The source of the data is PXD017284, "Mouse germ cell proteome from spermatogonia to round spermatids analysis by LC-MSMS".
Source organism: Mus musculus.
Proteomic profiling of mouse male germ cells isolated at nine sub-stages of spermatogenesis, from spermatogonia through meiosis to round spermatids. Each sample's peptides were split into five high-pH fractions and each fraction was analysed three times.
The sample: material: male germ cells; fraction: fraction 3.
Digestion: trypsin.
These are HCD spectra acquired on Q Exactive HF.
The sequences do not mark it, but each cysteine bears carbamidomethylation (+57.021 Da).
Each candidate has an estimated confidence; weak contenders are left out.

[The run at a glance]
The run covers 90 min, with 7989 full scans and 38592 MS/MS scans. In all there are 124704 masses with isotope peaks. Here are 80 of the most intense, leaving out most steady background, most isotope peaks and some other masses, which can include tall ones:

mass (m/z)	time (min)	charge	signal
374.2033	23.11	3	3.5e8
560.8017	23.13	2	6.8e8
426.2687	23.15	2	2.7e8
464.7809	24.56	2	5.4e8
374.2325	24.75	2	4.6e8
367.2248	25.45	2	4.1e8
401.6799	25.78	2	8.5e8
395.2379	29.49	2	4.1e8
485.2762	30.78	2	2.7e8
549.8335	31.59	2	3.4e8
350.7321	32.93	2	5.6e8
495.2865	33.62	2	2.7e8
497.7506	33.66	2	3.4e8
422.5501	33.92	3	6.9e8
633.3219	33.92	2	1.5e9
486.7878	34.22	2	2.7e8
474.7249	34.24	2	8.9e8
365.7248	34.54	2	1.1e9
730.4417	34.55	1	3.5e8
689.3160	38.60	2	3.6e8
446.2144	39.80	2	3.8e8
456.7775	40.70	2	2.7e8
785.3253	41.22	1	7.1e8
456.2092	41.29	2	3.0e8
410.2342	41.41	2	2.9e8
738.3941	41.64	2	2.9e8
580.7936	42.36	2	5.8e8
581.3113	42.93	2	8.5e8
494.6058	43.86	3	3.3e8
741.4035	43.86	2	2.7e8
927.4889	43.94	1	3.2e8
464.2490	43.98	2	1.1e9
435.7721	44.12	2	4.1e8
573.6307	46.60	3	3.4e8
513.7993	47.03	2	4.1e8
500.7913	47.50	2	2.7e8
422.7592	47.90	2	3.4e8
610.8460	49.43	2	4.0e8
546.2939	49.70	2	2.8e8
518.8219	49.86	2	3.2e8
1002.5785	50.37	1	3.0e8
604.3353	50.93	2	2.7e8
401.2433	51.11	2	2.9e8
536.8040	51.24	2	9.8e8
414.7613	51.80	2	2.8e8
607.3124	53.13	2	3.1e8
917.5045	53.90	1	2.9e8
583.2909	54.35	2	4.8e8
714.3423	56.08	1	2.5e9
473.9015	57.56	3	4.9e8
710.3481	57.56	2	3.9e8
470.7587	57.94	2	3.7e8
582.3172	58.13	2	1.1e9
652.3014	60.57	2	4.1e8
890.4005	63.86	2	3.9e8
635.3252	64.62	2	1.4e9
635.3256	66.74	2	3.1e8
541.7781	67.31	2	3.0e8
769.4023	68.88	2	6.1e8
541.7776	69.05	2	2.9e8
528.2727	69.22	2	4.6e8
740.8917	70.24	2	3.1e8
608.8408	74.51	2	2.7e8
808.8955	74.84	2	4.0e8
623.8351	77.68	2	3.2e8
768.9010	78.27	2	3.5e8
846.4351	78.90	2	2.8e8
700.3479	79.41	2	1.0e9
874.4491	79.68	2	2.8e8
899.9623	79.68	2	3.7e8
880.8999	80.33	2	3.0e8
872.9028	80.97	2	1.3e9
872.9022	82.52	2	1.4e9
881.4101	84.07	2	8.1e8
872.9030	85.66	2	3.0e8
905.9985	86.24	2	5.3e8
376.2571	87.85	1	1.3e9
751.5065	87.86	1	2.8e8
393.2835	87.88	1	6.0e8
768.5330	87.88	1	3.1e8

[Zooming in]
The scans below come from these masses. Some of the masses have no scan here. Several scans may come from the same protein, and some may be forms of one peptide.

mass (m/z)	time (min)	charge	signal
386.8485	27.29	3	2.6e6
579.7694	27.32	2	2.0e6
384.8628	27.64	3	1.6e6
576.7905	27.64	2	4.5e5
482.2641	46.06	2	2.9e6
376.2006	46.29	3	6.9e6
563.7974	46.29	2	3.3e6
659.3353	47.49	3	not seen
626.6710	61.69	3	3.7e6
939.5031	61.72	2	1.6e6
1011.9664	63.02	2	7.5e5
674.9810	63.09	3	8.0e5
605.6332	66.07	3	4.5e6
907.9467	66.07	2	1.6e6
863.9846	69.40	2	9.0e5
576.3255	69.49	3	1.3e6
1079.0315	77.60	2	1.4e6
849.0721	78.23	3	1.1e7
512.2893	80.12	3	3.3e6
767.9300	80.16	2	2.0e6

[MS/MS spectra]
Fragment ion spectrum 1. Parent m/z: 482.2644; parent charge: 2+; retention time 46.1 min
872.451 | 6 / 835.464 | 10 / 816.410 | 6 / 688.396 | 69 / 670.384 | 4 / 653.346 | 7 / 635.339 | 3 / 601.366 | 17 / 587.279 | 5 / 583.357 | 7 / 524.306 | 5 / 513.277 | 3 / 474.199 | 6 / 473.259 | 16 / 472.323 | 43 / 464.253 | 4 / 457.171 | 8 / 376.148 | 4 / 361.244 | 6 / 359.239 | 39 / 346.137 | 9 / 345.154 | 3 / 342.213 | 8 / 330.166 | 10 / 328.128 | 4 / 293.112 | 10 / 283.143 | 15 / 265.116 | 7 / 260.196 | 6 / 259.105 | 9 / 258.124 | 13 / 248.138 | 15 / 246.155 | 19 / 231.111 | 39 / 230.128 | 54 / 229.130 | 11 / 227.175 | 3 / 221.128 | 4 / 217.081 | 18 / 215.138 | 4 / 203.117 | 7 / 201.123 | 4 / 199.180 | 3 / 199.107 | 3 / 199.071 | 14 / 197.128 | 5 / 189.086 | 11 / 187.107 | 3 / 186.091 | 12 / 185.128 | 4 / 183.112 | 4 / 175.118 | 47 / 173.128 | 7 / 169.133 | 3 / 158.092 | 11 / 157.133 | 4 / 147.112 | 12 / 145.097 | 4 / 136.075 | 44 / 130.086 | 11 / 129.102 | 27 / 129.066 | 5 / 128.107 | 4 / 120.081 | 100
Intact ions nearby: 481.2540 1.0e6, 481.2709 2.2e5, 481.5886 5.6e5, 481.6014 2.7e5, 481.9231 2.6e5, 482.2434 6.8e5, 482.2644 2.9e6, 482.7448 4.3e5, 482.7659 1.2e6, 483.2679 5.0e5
Candidate sequences:
#1 QFSEILAR (prob. 99%)
Source protein: Centriolin (Cntrl, A2AL36)
Marked peaks: 120.081 = Imm-F, 688.396 = y6, 175.118 = y1, 472.323 = y4, 359.239 = y3, 246.155 = y2, 217.081 = internal SE, 601.366 = y5, 473.259 = p-H2O^2, 248.138 = a2, 199.071 = internal SE-H2O, 258.124 = b2-H2O, 229.130 = y2-NH3, 158.092 = y1-NH3, 189.086 = internal SE-CO, 835.464 = y7, 330.166 = internal SEI, 346.137 = b3-NH3, 259.105 = b2-NH3, 342.213 = y3-NH3, 583.357 = y5-H2O, 474.199 = b4-H2O, 587.279 = b5-H2O, 670.384 = y6-H2O, 185.128 = internal LA, 157.133 = internal LA-CO, 227.175 = internal IL, 199.180 = internal IL-CO, 345.154 = b3-H2O
Probably co-isolated: FYEYTLK/2 at m/z 482.24, with 147.112 = y1, 260.196 = y2, 361.244 = y3, 524.306 = y4, 653.346 = y5, 816.410 = y6

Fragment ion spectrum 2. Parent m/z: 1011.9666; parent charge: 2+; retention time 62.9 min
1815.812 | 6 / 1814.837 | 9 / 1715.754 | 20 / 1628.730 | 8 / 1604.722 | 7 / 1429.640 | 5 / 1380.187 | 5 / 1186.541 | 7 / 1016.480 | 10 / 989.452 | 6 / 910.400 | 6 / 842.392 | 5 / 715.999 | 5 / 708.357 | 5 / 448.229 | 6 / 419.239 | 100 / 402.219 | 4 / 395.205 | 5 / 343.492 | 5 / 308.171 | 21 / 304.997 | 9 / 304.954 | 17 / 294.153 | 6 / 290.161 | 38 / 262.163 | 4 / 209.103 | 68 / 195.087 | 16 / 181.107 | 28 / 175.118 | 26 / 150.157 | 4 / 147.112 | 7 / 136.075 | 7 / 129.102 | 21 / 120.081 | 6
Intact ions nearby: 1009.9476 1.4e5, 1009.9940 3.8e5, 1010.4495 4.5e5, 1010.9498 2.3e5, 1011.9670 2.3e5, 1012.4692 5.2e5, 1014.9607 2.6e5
Candidate sequences:
#1 HAVSAQNEYISSMADPFR (prob. 90%)
Source protein: Centriolin (Cntrl, A2AL36)
Marked peaks: 419.239 = y3, 209.103 = b2, 290.161 = b3-H2O, 181.107 = a2, 175.118 = y1, 308.171 = b3, 1715.754 = y15, 1814.837 = y16, 1628.730 = y14, 136.075 = Imm-Y, 1186.541 = y10, 448.229 = b5-H2O, 910.400 = y8, 120.081 = Imm-F, 1429.640 = y12, 395.205 = b4, 402.219 = y3-NH3

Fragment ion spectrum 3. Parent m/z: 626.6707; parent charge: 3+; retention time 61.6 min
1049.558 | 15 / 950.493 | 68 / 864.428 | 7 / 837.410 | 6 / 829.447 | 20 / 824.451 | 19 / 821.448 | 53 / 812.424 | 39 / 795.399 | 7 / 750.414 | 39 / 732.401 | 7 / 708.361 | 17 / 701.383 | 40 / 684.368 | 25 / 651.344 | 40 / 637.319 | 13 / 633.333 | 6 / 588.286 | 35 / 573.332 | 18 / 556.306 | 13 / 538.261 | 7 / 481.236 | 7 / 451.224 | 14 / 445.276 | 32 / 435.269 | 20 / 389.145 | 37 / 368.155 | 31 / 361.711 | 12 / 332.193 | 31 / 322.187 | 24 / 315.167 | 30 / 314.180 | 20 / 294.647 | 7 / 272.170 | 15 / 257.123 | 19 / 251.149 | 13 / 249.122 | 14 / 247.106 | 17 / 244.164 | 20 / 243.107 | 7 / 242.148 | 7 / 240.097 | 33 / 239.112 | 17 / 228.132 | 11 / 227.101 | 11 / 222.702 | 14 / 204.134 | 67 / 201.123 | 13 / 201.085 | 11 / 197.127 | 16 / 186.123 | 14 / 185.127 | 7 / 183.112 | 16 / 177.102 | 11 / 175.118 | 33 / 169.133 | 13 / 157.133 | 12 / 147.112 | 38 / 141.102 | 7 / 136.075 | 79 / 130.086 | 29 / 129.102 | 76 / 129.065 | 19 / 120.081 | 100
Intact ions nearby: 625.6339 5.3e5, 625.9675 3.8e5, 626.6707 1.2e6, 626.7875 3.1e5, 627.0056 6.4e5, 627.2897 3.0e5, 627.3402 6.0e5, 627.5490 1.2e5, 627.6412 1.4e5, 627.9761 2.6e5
Candidate sequences:
#1 LALHSEVAEVQQQLQGK (prob. 99%)
Source protein: Centriolin (Cntrl, A2AL36)
Marked peaks: 129.102 = y1-H2O, 950.493 = b9, 204.134 = y2, 821.448 = b8, 701.383 = y6, 651.344 = b6, 812.424 = y7-NH3, 750.414 = b7, 147.112 = y1, 445.276 = y4, 332.193 = y3, 315.167 = y3-NH3, 130.086 = y1-NH3, 684.368 = y6-NH3, 322.187 = internal ALH, 314.180 = y3-H2O, 435.269 = b4, 829.447 = y7, 257.123 = internal QQ, 573.332 = y5, 708.361 = b13-H2O^2, 1049.558 = b10, 186.123 = y2-H2O, 251.149 = internal LH, 556.306 = y5-NH3, 157.133 = a2, 228.132 = internal VQ, 201.085 = internal AE, 732.401 = b7-H2O, 185.127 = b2, 242.148 = internal QL, 633.333 = b6-H2O

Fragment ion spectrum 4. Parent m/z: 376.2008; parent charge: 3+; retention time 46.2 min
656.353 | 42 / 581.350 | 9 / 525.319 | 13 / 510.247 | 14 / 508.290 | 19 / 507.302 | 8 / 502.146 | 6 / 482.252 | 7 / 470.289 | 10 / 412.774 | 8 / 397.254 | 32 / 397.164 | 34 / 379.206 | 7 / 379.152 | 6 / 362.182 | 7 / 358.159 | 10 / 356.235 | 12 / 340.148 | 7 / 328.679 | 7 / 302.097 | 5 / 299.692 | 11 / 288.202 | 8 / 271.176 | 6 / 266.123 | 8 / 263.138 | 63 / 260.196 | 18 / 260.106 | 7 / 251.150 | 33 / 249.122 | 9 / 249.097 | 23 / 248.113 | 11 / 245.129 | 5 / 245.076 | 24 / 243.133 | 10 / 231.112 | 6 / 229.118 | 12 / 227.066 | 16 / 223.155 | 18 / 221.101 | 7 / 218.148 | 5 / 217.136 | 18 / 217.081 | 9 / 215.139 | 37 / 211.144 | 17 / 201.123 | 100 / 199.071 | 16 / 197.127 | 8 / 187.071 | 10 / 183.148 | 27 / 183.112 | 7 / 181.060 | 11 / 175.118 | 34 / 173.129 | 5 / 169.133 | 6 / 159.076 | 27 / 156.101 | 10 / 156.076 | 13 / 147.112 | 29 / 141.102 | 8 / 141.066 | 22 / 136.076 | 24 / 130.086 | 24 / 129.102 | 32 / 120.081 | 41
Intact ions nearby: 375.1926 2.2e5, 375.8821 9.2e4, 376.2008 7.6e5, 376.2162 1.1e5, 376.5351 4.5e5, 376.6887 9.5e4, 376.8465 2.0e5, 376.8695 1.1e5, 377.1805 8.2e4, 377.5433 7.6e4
Candidate sequences:
#1 LEDIMQHLK (prob. 99%)
Source protein: Centriolin (Cntrl, A2AL36)
Marked peaks: 656.353 = y5, 215.139 = a2, 397.164 = internal MQH, 129.102 = y1-H2O, 397.254 = y3, 147.112 = y1, 130.086 = y1-NH3, 508.290 = y4-NH3, 260.196 = y2, 510.247 = internal IMQH, 358.159 = b3, 243.133 = b2, 507.302 = y4-H2O, 379.206 = internal QHL, 328.679 = y5^2, 340.148 = b3-H2O

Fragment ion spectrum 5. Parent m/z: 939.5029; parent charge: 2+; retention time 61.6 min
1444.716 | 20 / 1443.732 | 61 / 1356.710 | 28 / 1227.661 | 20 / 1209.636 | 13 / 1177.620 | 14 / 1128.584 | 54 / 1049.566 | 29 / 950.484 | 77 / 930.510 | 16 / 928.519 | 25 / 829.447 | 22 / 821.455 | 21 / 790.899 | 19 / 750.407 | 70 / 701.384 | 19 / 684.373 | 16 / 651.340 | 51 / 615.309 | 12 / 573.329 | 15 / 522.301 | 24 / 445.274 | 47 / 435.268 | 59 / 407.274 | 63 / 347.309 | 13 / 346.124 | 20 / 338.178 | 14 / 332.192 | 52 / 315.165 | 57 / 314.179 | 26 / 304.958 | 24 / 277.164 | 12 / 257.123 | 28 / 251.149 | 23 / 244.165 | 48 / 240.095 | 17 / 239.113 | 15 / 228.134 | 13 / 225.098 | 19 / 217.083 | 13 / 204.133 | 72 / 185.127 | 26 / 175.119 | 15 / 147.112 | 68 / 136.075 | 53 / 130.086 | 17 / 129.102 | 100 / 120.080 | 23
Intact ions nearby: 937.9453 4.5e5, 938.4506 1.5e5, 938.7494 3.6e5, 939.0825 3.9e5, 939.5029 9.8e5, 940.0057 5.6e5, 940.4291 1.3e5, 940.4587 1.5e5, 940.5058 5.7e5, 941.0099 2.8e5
The same neutral mass as scan 3, in a different charge state and at about the same time. The peaks in common include scan 3's b10, y1, y2, y3, y4, y5, y6 and y7.
Candidate sequences:
#1 LALHSEVAEVQQQLQGK (prob. 99%)
Source protein: Centriolin (Cntrl, A2AL36)
Marked peaks: 129.102 = y1-H2O, 950.484 = b9, 204.133 = y2, 750.407 = b7, 147.112 = y1, 407.274 = a4, 1443.732 = y13, 435.268 = b4, 315.165 = y3-NH3, 1128.584 = y10, 332.192 = y3, 651.340 = b6, 445.274 = y4, 1049.566 = b10, 257.123 = internal QQ, 1356.710 = y12, 185.127 = b2, 314.179 = y3-H2O, 928.519 = y8, 522.301 = b5, 251.149 = internal LH, 829.447 = y7, 821.455 = b8, 1227.661 = y11, 225.098 = internal HS, 701.384 = y6, 790.899 = y14^2, 130.086 = y1-NH3, 930.510 = p-H2O^2, 684.373 = y6-NH3, 573.329 = y5, 338.178 = internal LHS, 1177.620 = b11, 228.134 = internal VQ, 1209.636 = y11-H2O, 217.083 = internal SE

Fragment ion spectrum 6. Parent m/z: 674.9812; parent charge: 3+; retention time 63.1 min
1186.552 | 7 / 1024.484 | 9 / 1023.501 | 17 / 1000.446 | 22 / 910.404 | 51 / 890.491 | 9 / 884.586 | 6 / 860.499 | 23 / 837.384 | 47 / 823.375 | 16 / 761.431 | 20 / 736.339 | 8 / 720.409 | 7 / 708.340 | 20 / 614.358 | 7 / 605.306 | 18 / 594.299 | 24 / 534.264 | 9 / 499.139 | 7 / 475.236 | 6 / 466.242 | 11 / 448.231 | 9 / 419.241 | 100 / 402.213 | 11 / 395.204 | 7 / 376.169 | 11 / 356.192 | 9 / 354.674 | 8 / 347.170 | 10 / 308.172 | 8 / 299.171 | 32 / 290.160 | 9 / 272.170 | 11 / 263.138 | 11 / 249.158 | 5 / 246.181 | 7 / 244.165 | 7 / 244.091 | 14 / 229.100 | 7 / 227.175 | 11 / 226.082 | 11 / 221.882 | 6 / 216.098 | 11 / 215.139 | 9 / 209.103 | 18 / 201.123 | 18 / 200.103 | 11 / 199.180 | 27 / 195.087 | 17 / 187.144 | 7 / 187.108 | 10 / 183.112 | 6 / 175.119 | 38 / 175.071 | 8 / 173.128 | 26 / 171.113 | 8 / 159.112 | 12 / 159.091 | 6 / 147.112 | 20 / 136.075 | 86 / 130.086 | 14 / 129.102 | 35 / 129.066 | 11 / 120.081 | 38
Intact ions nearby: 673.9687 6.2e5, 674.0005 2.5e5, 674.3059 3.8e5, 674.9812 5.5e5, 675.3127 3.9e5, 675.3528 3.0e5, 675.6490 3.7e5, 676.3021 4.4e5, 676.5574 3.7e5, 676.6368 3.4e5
The same neutral mass as scan 2, in a different charge state and at about the same time. The peaks in common include that scan's b2, b3, b4, y1, y3, y8 and y10.
Candidate sequences:
#1 HAVSAQNEYISSMADPFR (prob. 99%)
Source protein: Centriolin (Cntrl, A2AL36)
Marked peaks: 419.241 = y3, 136.075 = Imm-Y, 910.404 = y8, 837.384 = b8, 120.081 = Imm-F, 175.119 = y1, 173.128 = internal IS-CO, 594.299 = b6, 1000.446 = b9, 708.340 = b7, 209.103 = b2, 605.306 = y5, 201.123 = internal IS, 1023.501 = y9, 823.375 = y7, 244.091 = internal NE, 159.112 = internal VS-CO, 402.213 = y3-NH3, 226.082 = internal NE-H2O, 466.242 = b5, 200.103 = internal AQ, 216.098 = internal NE-CO, 187.108 = internal VS, 534.264 = y4, 448.231 = b5-H2O, 290.160 = b3-H2O, 736.339 = y6, 354.674 = b7^2, 175.071 = internal SS, 308.172 = b3, 171.113 = internal AV, 395.204 = b4, 1186.552 = y10, 183.112 = internal IS-H2O

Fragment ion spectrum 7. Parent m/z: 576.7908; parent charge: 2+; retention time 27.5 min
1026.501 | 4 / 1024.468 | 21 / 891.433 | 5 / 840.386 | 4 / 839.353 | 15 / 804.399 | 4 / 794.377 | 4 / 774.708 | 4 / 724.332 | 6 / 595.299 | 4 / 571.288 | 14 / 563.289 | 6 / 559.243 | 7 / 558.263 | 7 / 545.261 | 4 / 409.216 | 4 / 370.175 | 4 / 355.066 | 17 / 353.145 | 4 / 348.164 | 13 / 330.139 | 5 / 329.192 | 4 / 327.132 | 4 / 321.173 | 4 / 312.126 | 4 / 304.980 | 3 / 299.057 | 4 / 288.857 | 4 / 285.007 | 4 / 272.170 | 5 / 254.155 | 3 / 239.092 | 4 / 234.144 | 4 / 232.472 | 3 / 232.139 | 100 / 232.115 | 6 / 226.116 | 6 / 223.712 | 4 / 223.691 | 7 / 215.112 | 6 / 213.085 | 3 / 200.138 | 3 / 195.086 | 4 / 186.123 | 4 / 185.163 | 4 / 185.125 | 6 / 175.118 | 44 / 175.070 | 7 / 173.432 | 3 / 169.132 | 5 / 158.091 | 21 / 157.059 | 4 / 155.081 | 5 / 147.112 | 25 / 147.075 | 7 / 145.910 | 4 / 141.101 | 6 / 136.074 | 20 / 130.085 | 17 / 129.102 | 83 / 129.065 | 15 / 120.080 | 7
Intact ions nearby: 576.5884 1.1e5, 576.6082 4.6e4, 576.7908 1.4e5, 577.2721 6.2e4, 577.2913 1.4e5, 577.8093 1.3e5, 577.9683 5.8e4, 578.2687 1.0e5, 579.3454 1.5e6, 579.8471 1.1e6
Candidate sequences:
#1 KGKDEWFSR (prob. 99%)
Source protein: Catenin delta-1 (Ctnnd1, P30999)
Marked peaks: 175.118 = y1, 158.091 = y1-NH3, 1024.468 = y8, 839.353 = y6, 120.080 = Imm-F, 559.243 = internal KDEW, 724.332 = y5, 891.433 = b7, 409.216 = y3, 595.299 = y4, 186.123 = b2

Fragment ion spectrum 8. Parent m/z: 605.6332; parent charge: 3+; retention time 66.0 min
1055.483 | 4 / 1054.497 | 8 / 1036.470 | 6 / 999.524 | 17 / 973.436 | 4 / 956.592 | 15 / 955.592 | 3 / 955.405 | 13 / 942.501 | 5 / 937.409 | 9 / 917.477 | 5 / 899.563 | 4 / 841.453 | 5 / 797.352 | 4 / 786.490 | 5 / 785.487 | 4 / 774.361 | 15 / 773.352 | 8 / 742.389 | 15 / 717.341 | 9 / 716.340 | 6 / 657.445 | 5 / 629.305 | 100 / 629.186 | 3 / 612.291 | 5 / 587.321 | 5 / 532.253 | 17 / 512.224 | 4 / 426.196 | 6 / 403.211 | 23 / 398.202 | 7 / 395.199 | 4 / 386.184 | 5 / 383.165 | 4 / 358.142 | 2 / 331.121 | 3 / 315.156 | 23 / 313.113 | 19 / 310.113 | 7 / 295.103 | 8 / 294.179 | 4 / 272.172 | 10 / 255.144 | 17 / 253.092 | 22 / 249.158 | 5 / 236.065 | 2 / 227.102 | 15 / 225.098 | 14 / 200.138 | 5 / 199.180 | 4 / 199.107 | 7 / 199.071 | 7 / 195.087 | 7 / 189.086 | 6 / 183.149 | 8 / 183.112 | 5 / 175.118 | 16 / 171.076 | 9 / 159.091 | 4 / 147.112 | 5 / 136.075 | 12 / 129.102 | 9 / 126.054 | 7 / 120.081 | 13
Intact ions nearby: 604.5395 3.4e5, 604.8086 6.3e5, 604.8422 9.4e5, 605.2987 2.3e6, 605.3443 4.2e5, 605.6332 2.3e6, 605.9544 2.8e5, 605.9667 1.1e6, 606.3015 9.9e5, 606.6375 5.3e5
Candidate sequences:
#1 ESNLFSHGTVLPEMPR with an M+1 precursor (prob. 99%)
Source protein: Proto-oncogene c-Rel (Rel, P15307)
Marked peaks: 629.305 = y5, 315.156 = y5^2, 403.211 = y3, 313.113 = b3-H2O, 255.144 = y2-NH3, 999.524 = y9, 532.253 = y4, 175.118 = y1, 742.389 = y6, 227.102 = internal PE, 225.098 = internal SH, 120.081 = Imm-F, 272.172 = y2, 1054.497 = b10-H2O, 199.071 = b2-H2O, 199.107 = internal PE-CO, 195.087 = internal HG, 426.196 = b4-H2O, 189.086 = a2, 386.184 = y3-NH3, 942.501 = y8, 841.453 = y7, 973.436 = b9, 383.165 = internal SHGT, 1055.483 = b10-NH3, 797.352 = b7-H2O, 395.199 = internal HGTV, 331.121 = b3, 358.142 = internal PEM

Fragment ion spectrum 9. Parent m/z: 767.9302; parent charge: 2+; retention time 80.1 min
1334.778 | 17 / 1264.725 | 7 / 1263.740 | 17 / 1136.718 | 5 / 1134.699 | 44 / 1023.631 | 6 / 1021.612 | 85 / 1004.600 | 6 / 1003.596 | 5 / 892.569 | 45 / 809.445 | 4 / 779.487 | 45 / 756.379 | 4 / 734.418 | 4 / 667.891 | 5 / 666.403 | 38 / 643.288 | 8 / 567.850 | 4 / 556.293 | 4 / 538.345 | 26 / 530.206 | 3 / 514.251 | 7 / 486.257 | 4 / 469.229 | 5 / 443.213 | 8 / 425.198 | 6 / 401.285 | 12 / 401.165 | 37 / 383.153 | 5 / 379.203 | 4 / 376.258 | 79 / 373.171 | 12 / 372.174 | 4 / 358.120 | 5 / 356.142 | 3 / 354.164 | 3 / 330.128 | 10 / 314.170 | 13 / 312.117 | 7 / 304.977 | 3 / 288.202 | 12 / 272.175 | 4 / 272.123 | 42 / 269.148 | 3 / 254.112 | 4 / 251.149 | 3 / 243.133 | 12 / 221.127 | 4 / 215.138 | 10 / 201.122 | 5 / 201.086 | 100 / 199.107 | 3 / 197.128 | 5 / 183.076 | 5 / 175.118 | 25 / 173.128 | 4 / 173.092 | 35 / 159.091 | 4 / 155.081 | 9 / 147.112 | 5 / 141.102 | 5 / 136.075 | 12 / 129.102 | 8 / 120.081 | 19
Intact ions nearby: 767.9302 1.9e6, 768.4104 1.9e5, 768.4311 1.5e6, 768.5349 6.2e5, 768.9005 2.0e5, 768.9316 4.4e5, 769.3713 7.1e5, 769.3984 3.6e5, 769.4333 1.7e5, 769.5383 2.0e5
Candidate sequences:
#1 AEAEIELLQHLLR (prob. 99%)
Source protein: Centriolin (Cntrl, A2AL36)
Marked peaks: 201.086 = b2, 1021.612 = y8, 779.487 = y6, 892.569 = y7, 1134.699 = y9, 272.123 = b3, 666.403 = y5, 401.165 = b4, 173.092 = a2, 538.345 = y4, 175.118 = y1, 1334.778 = y11, 1263.740 = y10, 314.170 = internal AEI, 288.202 = y2, 243.133 = internal EI, 373.171 = a4, 401.285 = y3, 330.128 = internal EAE, 215.138 = internal EI-CO, 443.213 = internal EAEI, 643.288 = b6, 312.117 = internal EAE-H2O, 514.251 = b5, 1004.600 = y8-H2O isotope, 183.076 = b2-H2O, 1003.596 = y8-H2O, 383.153 = b4-H2O, 667.891 = y11^2, 486.257 = a5, 567.850 = y9^2, 372.174 = internal EIE, 254.112 = b3-H2O, 756.379 = b7, 251.149 = internal HL, 354.164 = internal EIE-H2O

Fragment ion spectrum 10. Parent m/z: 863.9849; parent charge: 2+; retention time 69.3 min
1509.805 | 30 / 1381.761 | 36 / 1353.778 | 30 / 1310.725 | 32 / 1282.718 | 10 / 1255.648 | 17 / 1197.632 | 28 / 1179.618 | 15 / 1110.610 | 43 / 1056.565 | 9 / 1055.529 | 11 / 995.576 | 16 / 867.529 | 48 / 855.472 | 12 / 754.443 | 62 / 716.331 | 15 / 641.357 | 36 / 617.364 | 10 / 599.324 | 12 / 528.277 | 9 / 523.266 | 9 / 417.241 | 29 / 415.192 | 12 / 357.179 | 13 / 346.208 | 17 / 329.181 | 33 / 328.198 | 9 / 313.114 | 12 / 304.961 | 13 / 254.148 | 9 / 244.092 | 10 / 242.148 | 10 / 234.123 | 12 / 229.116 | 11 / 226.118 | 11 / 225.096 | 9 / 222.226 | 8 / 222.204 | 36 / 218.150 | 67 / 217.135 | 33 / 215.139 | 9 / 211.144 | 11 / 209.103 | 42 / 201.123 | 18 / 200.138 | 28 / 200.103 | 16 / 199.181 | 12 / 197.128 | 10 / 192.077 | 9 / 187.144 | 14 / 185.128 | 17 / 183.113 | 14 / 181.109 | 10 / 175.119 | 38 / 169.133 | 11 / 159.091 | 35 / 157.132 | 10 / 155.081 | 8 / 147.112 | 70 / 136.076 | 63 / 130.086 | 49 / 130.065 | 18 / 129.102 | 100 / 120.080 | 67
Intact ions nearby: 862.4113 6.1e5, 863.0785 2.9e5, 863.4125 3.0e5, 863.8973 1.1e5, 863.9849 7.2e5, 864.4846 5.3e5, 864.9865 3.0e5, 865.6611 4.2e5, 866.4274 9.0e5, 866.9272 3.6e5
Candidate sequences:
#1 REELLLLQDSLAQAK (prob. 99%)
Source protein: Centriolin (Cntrl, A2AL36)
Marked peaks: 129.102 = y1-H2O, 147.112 = y1, 218.150 = y2, 754.443 = b6, 130.086 = y1-NH3, 867.529 = b7, 1110.610 = b9, 1381.761 = b12, 641.357 = b5, 329.181 = y3-NH3, 1310.725 = b11, 1509.805 = b13, 417.241 = y4, 1197.632 = b10, 200.138 = y2-H2O, 201.123 = y2-NH3, 185.128 = internal LA, 346.208 = y3, 200.103 = internal AQ, 995.576 = b8, 1179.618 = b10-H2O, 415.192 = b3, 855.472 = p-NH3^2, 599.324 = b10^2, 242.148 = internal LQ, 244.092 = internal QD, 617.364 = y6, 157.132 = internal LA-CO, 528.277 = b4, 328.198 = y3-H2O

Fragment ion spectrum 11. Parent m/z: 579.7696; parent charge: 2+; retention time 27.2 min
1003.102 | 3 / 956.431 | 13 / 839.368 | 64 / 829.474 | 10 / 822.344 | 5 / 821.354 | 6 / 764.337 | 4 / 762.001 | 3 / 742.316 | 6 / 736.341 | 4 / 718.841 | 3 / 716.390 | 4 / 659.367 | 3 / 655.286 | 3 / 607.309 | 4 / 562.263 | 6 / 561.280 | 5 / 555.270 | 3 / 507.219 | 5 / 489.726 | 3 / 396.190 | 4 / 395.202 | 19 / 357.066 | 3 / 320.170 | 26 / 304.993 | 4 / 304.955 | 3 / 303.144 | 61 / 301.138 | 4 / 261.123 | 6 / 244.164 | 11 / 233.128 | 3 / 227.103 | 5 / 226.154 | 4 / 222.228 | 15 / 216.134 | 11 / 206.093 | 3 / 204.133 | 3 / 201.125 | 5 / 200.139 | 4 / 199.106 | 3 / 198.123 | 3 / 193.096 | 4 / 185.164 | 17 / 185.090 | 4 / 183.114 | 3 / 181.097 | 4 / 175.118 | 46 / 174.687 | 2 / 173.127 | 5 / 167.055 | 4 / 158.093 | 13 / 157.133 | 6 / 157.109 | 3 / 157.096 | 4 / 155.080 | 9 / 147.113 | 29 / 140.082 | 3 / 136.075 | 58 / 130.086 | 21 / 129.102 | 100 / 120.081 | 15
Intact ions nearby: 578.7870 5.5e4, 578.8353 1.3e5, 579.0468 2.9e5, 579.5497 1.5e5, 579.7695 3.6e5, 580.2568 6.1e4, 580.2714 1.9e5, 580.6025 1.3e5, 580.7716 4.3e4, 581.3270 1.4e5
Candidate sequences:
#1 YRPSMEGYR (prob. 99%)
Source protein: Catenin delta-1 (Ctnnd1, P30999)
Marked peaks: 839.368 = y7, 303.144 = b2-NH3, 136.075 = Imm-Y, 175.118 = y1, 320.170 = b2, 395.202 = y3, 158.093 = y1-NH3, 821.354 = b7, 742.316 = y6, 822.344 = y7-NH3, 507.219 = y4-NH3, 764.337 = b6, 736.341 = a6, 157.096 = internal PS-CO, 185.090 = internal PS, 489.726 = y8-NH3^2, 157.109 = y1-H2O, 655.286 = y5

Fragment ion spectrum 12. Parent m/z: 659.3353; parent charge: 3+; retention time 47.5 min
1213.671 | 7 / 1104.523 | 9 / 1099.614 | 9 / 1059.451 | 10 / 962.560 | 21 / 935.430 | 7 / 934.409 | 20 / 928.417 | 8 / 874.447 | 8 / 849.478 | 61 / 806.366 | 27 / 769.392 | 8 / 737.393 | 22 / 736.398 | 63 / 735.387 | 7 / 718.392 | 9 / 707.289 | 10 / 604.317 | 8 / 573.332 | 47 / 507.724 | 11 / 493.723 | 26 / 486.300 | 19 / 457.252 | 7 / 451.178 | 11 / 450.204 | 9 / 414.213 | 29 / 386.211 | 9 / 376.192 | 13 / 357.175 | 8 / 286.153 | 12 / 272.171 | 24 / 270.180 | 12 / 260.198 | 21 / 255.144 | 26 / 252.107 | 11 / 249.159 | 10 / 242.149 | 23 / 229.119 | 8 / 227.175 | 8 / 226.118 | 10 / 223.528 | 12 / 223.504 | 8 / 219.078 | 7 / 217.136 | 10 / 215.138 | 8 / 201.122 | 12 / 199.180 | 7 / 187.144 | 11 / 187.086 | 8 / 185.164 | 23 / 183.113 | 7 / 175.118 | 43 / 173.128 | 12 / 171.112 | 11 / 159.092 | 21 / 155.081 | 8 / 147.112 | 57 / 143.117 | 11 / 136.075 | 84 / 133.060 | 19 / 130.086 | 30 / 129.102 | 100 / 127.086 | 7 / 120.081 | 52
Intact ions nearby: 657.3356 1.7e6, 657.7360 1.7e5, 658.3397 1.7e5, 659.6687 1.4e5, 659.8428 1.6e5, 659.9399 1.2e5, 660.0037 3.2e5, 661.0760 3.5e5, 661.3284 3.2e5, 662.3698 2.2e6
Candidate sequences:
#1 LN[Deamidated]GPQDHNHLLYSTIPR (prob. 98%)
Source protein: Catenin delta-1 (Ctnnd1, P30999)
Marked peaks: 136.075 = Imm-Y, 736.398 = y6, 849.478 = y7, 573.332 = y5, 175.118 = y1, 255.144 = y2-NH3, 272.171 = y2, 962.560 = y8, 486.300 = y4, 201.122 = a2, 507.724 = b9^2, 718.392 = y6-H2O, 1099.614 = y9, 874.447 = y15^2, 229.119 = b2, 1213.671 = y10

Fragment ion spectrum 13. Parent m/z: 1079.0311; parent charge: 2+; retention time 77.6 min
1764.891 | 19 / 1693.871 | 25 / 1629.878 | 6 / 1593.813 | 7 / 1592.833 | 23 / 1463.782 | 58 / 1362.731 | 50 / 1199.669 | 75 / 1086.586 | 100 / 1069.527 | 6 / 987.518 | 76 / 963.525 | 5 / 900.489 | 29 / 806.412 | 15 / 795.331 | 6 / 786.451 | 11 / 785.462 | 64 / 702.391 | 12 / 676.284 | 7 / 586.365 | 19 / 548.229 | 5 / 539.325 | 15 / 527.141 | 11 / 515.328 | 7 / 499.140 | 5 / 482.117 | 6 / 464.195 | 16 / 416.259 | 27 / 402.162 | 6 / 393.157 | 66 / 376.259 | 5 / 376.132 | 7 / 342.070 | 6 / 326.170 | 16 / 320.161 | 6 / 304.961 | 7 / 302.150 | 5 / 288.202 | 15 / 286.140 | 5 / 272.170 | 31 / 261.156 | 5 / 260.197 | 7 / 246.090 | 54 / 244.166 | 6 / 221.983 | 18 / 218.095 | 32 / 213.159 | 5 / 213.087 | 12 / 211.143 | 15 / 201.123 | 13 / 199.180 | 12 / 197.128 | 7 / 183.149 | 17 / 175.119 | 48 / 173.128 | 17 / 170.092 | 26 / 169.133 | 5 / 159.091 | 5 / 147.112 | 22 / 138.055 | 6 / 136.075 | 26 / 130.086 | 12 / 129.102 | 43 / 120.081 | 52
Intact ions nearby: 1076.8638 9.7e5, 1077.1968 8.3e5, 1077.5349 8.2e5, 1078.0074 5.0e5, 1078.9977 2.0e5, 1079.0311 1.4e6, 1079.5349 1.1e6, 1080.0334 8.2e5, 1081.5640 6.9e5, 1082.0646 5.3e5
Candidate sequences:
#1 NMFATETYIVSDAQAVQIR (prob. 99%)
Source protein: Centriolin (Cntrl, A2AL36)
Marked peaks: 1086.586 = y10, 987.518 = y9, 1199.669 = y11, 393.157 = b3, 785.462 = y7, 1463.782 = y13, 246.090 = b2, 120.081 = Imm-F, 1362.731 = y12, 175.119 = y1, 218.095 = a2, 900.489 = y8, 416.259 = y3, 136.075 = Imm-Y, 1693.871 = y15, 1592.833 = y14, 586.365 = y5, 464.195 = b4, 288.202 = y2, 515.328 = y4, 376.132 = b3-NH3, 320.161 = internal FAT, 402.162 = internal SDAQ, 795.331 = b7, 302.150 = internal FAT-H2O, 213.159 = internal IV

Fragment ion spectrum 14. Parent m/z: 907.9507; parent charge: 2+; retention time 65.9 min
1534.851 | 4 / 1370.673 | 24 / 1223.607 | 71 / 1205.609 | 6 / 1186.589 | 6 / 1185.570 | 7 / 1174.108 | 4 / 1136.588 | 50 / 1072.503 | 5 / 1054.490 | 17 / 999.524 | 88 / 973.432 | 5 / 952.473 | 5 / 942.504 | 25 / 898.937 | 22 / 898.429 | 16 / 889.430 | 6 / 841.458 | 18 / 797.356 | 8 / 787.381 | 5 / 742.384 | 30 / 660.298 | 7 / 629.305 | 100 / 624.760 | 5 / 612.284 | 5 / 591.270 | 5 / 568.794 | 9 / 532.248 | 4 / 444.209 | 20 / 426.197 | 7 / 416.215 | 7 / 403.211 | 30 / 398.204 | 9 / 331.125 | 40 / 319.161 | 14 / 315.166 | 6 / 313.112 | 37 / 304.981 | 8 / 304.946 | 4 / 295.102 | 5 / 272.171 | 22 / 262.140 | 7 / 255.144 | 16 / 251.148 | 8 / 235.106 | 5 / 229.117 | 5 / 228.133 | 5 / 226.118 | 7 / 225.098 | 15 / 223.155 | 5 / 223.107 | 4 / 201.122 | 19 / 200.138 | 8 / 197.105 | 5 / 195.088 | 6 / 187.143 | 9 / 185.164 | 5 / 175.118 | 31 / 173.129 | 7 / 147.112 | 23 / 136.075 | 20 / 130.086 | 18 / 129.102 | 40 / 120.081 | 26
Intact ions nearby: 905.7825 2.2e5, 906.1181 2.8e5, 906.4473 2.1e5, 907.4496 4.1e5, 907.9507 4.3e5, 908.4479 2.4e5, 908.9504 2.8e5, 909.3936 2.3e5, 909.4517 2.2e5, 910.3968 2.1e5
Candidate sequences:
#1 ESNLFSHGTVLPEMPR with an M+1 precursor (prob. 90%)
Source protein: Proto-oncogene c-Rel (Rel, P15307)
Marked peaks: 629.305 = y5, 999.524 = y9, 1223.607 = y11, 1136.588 = y10, 331.125 = b3, 313.112 = b3-H2O, 175.118 = y1, 742.384 = y6, 403.211 = y3, 120.081 = Imm-F, 942.504 = y8, 1370.673 = y12, 272.171 = y2, 898.937 = p-NH3^2, 444.209 = b4, 201.122 = internal TV, 841.458 = y7, 1054.490 = b10-H2O, 898.429 = p-H2O^2, 255.144 = y2-NH3, 225.098 = internal SH, 568.794 = y10^2, 797.356 = b7-H2O, 200.138 = internal NL-CO, 660.298 = b6-H2O, 416.215 = a4, 426.197 = b4-H2O, 1185.570 = b11, 173.129 = internal TV-CO, 315.166 = internal SNL, 195.088 = internal HG, 1205.609 = y11-H2O, 1072.503 = b10, 973.432 = b9, 228.133 = internal NL, 235.106 = internal FS, 591.270 = b5, 612.284 = y5-NH3, 532.248 = y4

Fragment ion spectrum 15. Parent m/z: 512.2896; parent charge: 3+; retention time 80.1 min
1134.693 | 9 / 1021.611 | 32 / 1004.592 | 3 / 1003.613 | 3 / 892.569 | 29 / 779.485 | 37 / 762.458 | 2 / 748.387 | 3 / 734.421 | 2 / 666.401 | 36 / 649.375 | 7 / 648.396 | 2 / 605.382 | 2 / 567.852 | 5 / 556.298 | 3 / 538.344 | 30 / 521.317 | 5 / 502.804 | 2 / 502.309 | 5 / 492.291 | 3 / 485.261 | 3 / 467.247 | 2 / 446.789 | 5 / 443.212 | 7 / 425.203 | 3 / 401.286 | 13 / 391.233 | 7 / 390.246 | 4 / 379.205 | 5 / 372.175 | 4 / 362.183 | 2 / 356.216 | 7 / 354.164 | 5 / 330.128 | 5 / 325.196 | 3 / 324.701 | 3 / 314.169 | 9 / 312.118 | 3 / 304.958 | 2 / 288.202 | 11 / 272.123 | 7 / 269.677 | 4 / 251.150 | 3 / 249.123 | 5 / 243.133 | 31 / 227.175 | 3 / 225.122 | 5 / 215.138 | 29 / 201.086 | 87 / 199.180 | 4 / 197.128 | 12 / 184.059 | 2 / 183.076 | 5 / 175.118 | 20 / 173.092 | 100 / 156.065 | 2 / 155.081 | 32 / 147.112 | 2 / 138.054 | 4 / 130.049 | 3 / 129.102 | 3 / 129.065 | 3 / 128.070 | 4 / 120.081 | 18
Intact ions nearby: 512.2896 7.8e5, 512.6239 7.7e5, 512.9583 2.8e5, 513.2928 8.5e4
The same neutral mass as scan 9, in a different charge state and at about the same time. The peaks in common include scan 9's y3, y4, y5, y6, y7, y8, y9 and y9^2.
Candidate sequences:
#1 AEAEIELLQHLLR (prob. 99%)
Source protein: Centriolin (Cntrl, A2AL36)
Marked peaks: 173.092 = a2, 201.086 = b2, 779.485 = y6, 666.401 = y5, 1021.611 = y8, 243.133 = internal EI, 538.344 = y4, 215.138 = internal EI-CO, 892.569 = y7, 175.118 = y1, 401.286 = y3, 288.202 = y2, 1134.693 = y9, 314.169 = internal AEI, 356.216 = internal IEL, 443.212 = internal EAEI, 272.123 = b3, 649.375 = y5-NH3, 225.122 = internal EI-H2O, 183.076 = b2-H2O, 379.205 = internal LQH, 446.789 = y7^2, 330.128 = internal EAE, 354.164 = internal EIE-H2O, 567.852 = y9^2, 521.317 = y4-NH3, 502.309 = y8-H2O^2, 390.246 = y6^2, 372.175 = internal EIE, 199.180 = internal LL-CO, 269.677 = y4^2, 1004.592 = y8-NH3, 325.196 = y5-NH3^2, 312.118 = internal EAE-H2O, 227.175 = internal LL, 492.291 = internal LLQH, 251.150 = internal HL, 485.261 = internal EIEL, 762.458 = y6-NH3

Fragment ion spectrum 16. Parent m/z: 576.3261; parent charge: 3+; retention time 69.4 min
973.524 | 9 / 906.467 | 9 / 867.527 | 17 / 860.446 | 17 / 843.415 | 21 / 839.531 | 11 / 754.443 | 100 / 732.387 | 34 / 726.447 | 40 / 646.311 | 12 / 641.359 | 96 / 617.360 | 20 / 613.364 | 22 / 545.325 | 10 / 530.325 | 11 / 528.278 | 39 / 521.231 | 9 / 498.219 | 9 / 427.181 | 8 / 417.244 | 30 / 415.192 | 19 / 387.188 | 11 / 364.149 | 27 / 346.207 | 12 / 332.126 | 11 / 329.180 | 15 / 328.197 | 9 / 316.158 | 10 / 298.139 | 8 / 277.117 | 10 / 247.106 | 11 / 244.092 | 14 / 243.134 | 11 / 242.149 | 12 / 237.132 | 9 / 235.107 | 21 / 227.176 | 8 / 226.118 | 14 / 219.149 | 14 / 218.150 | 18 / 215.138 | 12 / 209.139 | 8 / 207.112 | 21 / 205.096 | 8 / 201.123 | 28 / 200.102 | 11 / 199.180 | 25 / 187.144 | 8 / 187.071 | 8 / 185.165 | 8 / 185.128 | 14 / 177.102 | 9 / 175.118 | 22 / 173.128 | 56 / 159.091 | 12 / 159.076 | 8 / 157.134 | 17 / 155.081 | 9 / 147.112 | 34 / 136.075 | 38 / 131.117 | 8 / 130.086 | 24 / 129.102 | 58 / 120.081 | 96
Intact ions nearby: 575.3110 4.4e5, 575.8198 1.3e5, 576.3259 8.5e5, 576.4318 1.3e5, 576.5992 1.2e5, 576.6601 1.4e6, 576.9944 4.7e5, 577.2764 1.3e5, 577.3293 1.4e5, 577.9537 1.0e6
Same neutral mass as scan 10, at another charge and at about the same time. Shared peaks include that scan's b5, b6, b7, y1, y2, y3, y4 and y6.
Candidate sequences:
#1 REELLLLQDSLAQAK (prob. 99%)
Source protein: Centriolin (Cntrl, A2AL36)
Marked peaks: 754.443 = b6, 641.359 = b5, 129.102 = y1-H2O, 726.447 = a6, 528.278 = b4, 732.387 = y7, 147.112 = y1, 417.244 = y4, 201.123 = y2-NH3, 199.180 = internal LL-CO, 130.086 = y1-NH3, 613.364 = a5, 843.415 = y8-NH3, 617.360 = y6, 415.192 = b3, 218.150 = y2, 867.527 = b7, 860.446 = y8, 157.134 = internal LA-CO, 329.180 = y3-NH3, 185.128 = internal LA, 244.092 = internal QD, 346.207 = y3, 215.138 = internal EL-CO, 242.149 = internal LQ, 530.325 = y5, 200.102 = internal AQ, 243.134 = internal EL, 387.188 = internal DSLA, 839.531 = a7, 973.524 = y9, 328.197 = y3-H2O, 227.176 = internal LL

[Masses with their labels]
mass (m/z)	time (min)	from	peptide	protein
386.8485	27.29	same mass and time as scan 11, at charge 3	YRPSMEGYR	Ctnnd1
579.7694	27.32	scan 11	YRPSMEGYR	Ctnnd1
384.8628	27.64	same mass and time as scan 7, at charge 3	KGKDEWFSR	Ctnnd1
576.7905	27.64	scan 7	KGKDEWFSR	Ctnnd1
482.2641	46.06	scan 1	QFSEILAR	Cntrl
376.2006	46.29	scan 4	LEDIMQHLK	Cntrl
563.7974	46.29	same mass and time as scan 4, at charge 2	LEDIMQHLK	Cntrl
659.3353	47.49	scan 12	LN[Deamidated]GPQDHNHLLYSTIPR	Ctnnd1
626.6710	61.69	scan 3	LALHSEVAEVQQQLQGK	Cntrl
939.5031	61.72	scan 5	LALHSEVAEVQQQLQGK	Cntrl
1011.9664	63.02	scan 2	HAVSAQNEYISSMADPFR	Cntrl
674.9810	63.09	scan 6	HAVSAQNEYISSMADPFR	Cntrl
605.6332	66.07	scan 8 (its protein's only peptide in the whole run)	ESNLFSHGTVLPEMPR with an M+1 precursor	Rel (rests on one peptide)
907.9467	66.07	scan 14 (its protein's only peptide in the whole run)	ESNLFSHGTVLPEMPR with an M+1 precursor	Rel (rests on one peptide)
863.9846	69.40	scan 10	REELLLLQDSLAQAK	Cntrl
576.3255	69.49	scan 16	REELLLLQDSLAQAK	Cntrl
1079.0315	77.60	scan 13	NMFATETYIVSDAQAVQIR	Cntrl
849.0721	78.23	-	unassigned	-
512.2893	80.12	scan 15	AEAEIELLQHLLR	Cntrl
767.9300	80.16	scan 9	AEAEIELLQHLLR	Cntrl

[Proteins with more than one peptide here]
- Scans 1, 2, 3, 4, 5, 6, 9, 10, 13, 15 and 16: 7 peptides of Centriolin (Cntrl, A2AL36). These scans cover residues 396-414, 847-854, 1040-1052, 1123-1140, 1331-1339, 1610-1624 and 1849-1865 of its 2334 residues.
- Scans 7, 11 and 12: 3 peptides of Catenin delta-1 (Ctnnd1, P30999). These scans cover residues 85-101, 241-249 and 623-631 of its 938 residues.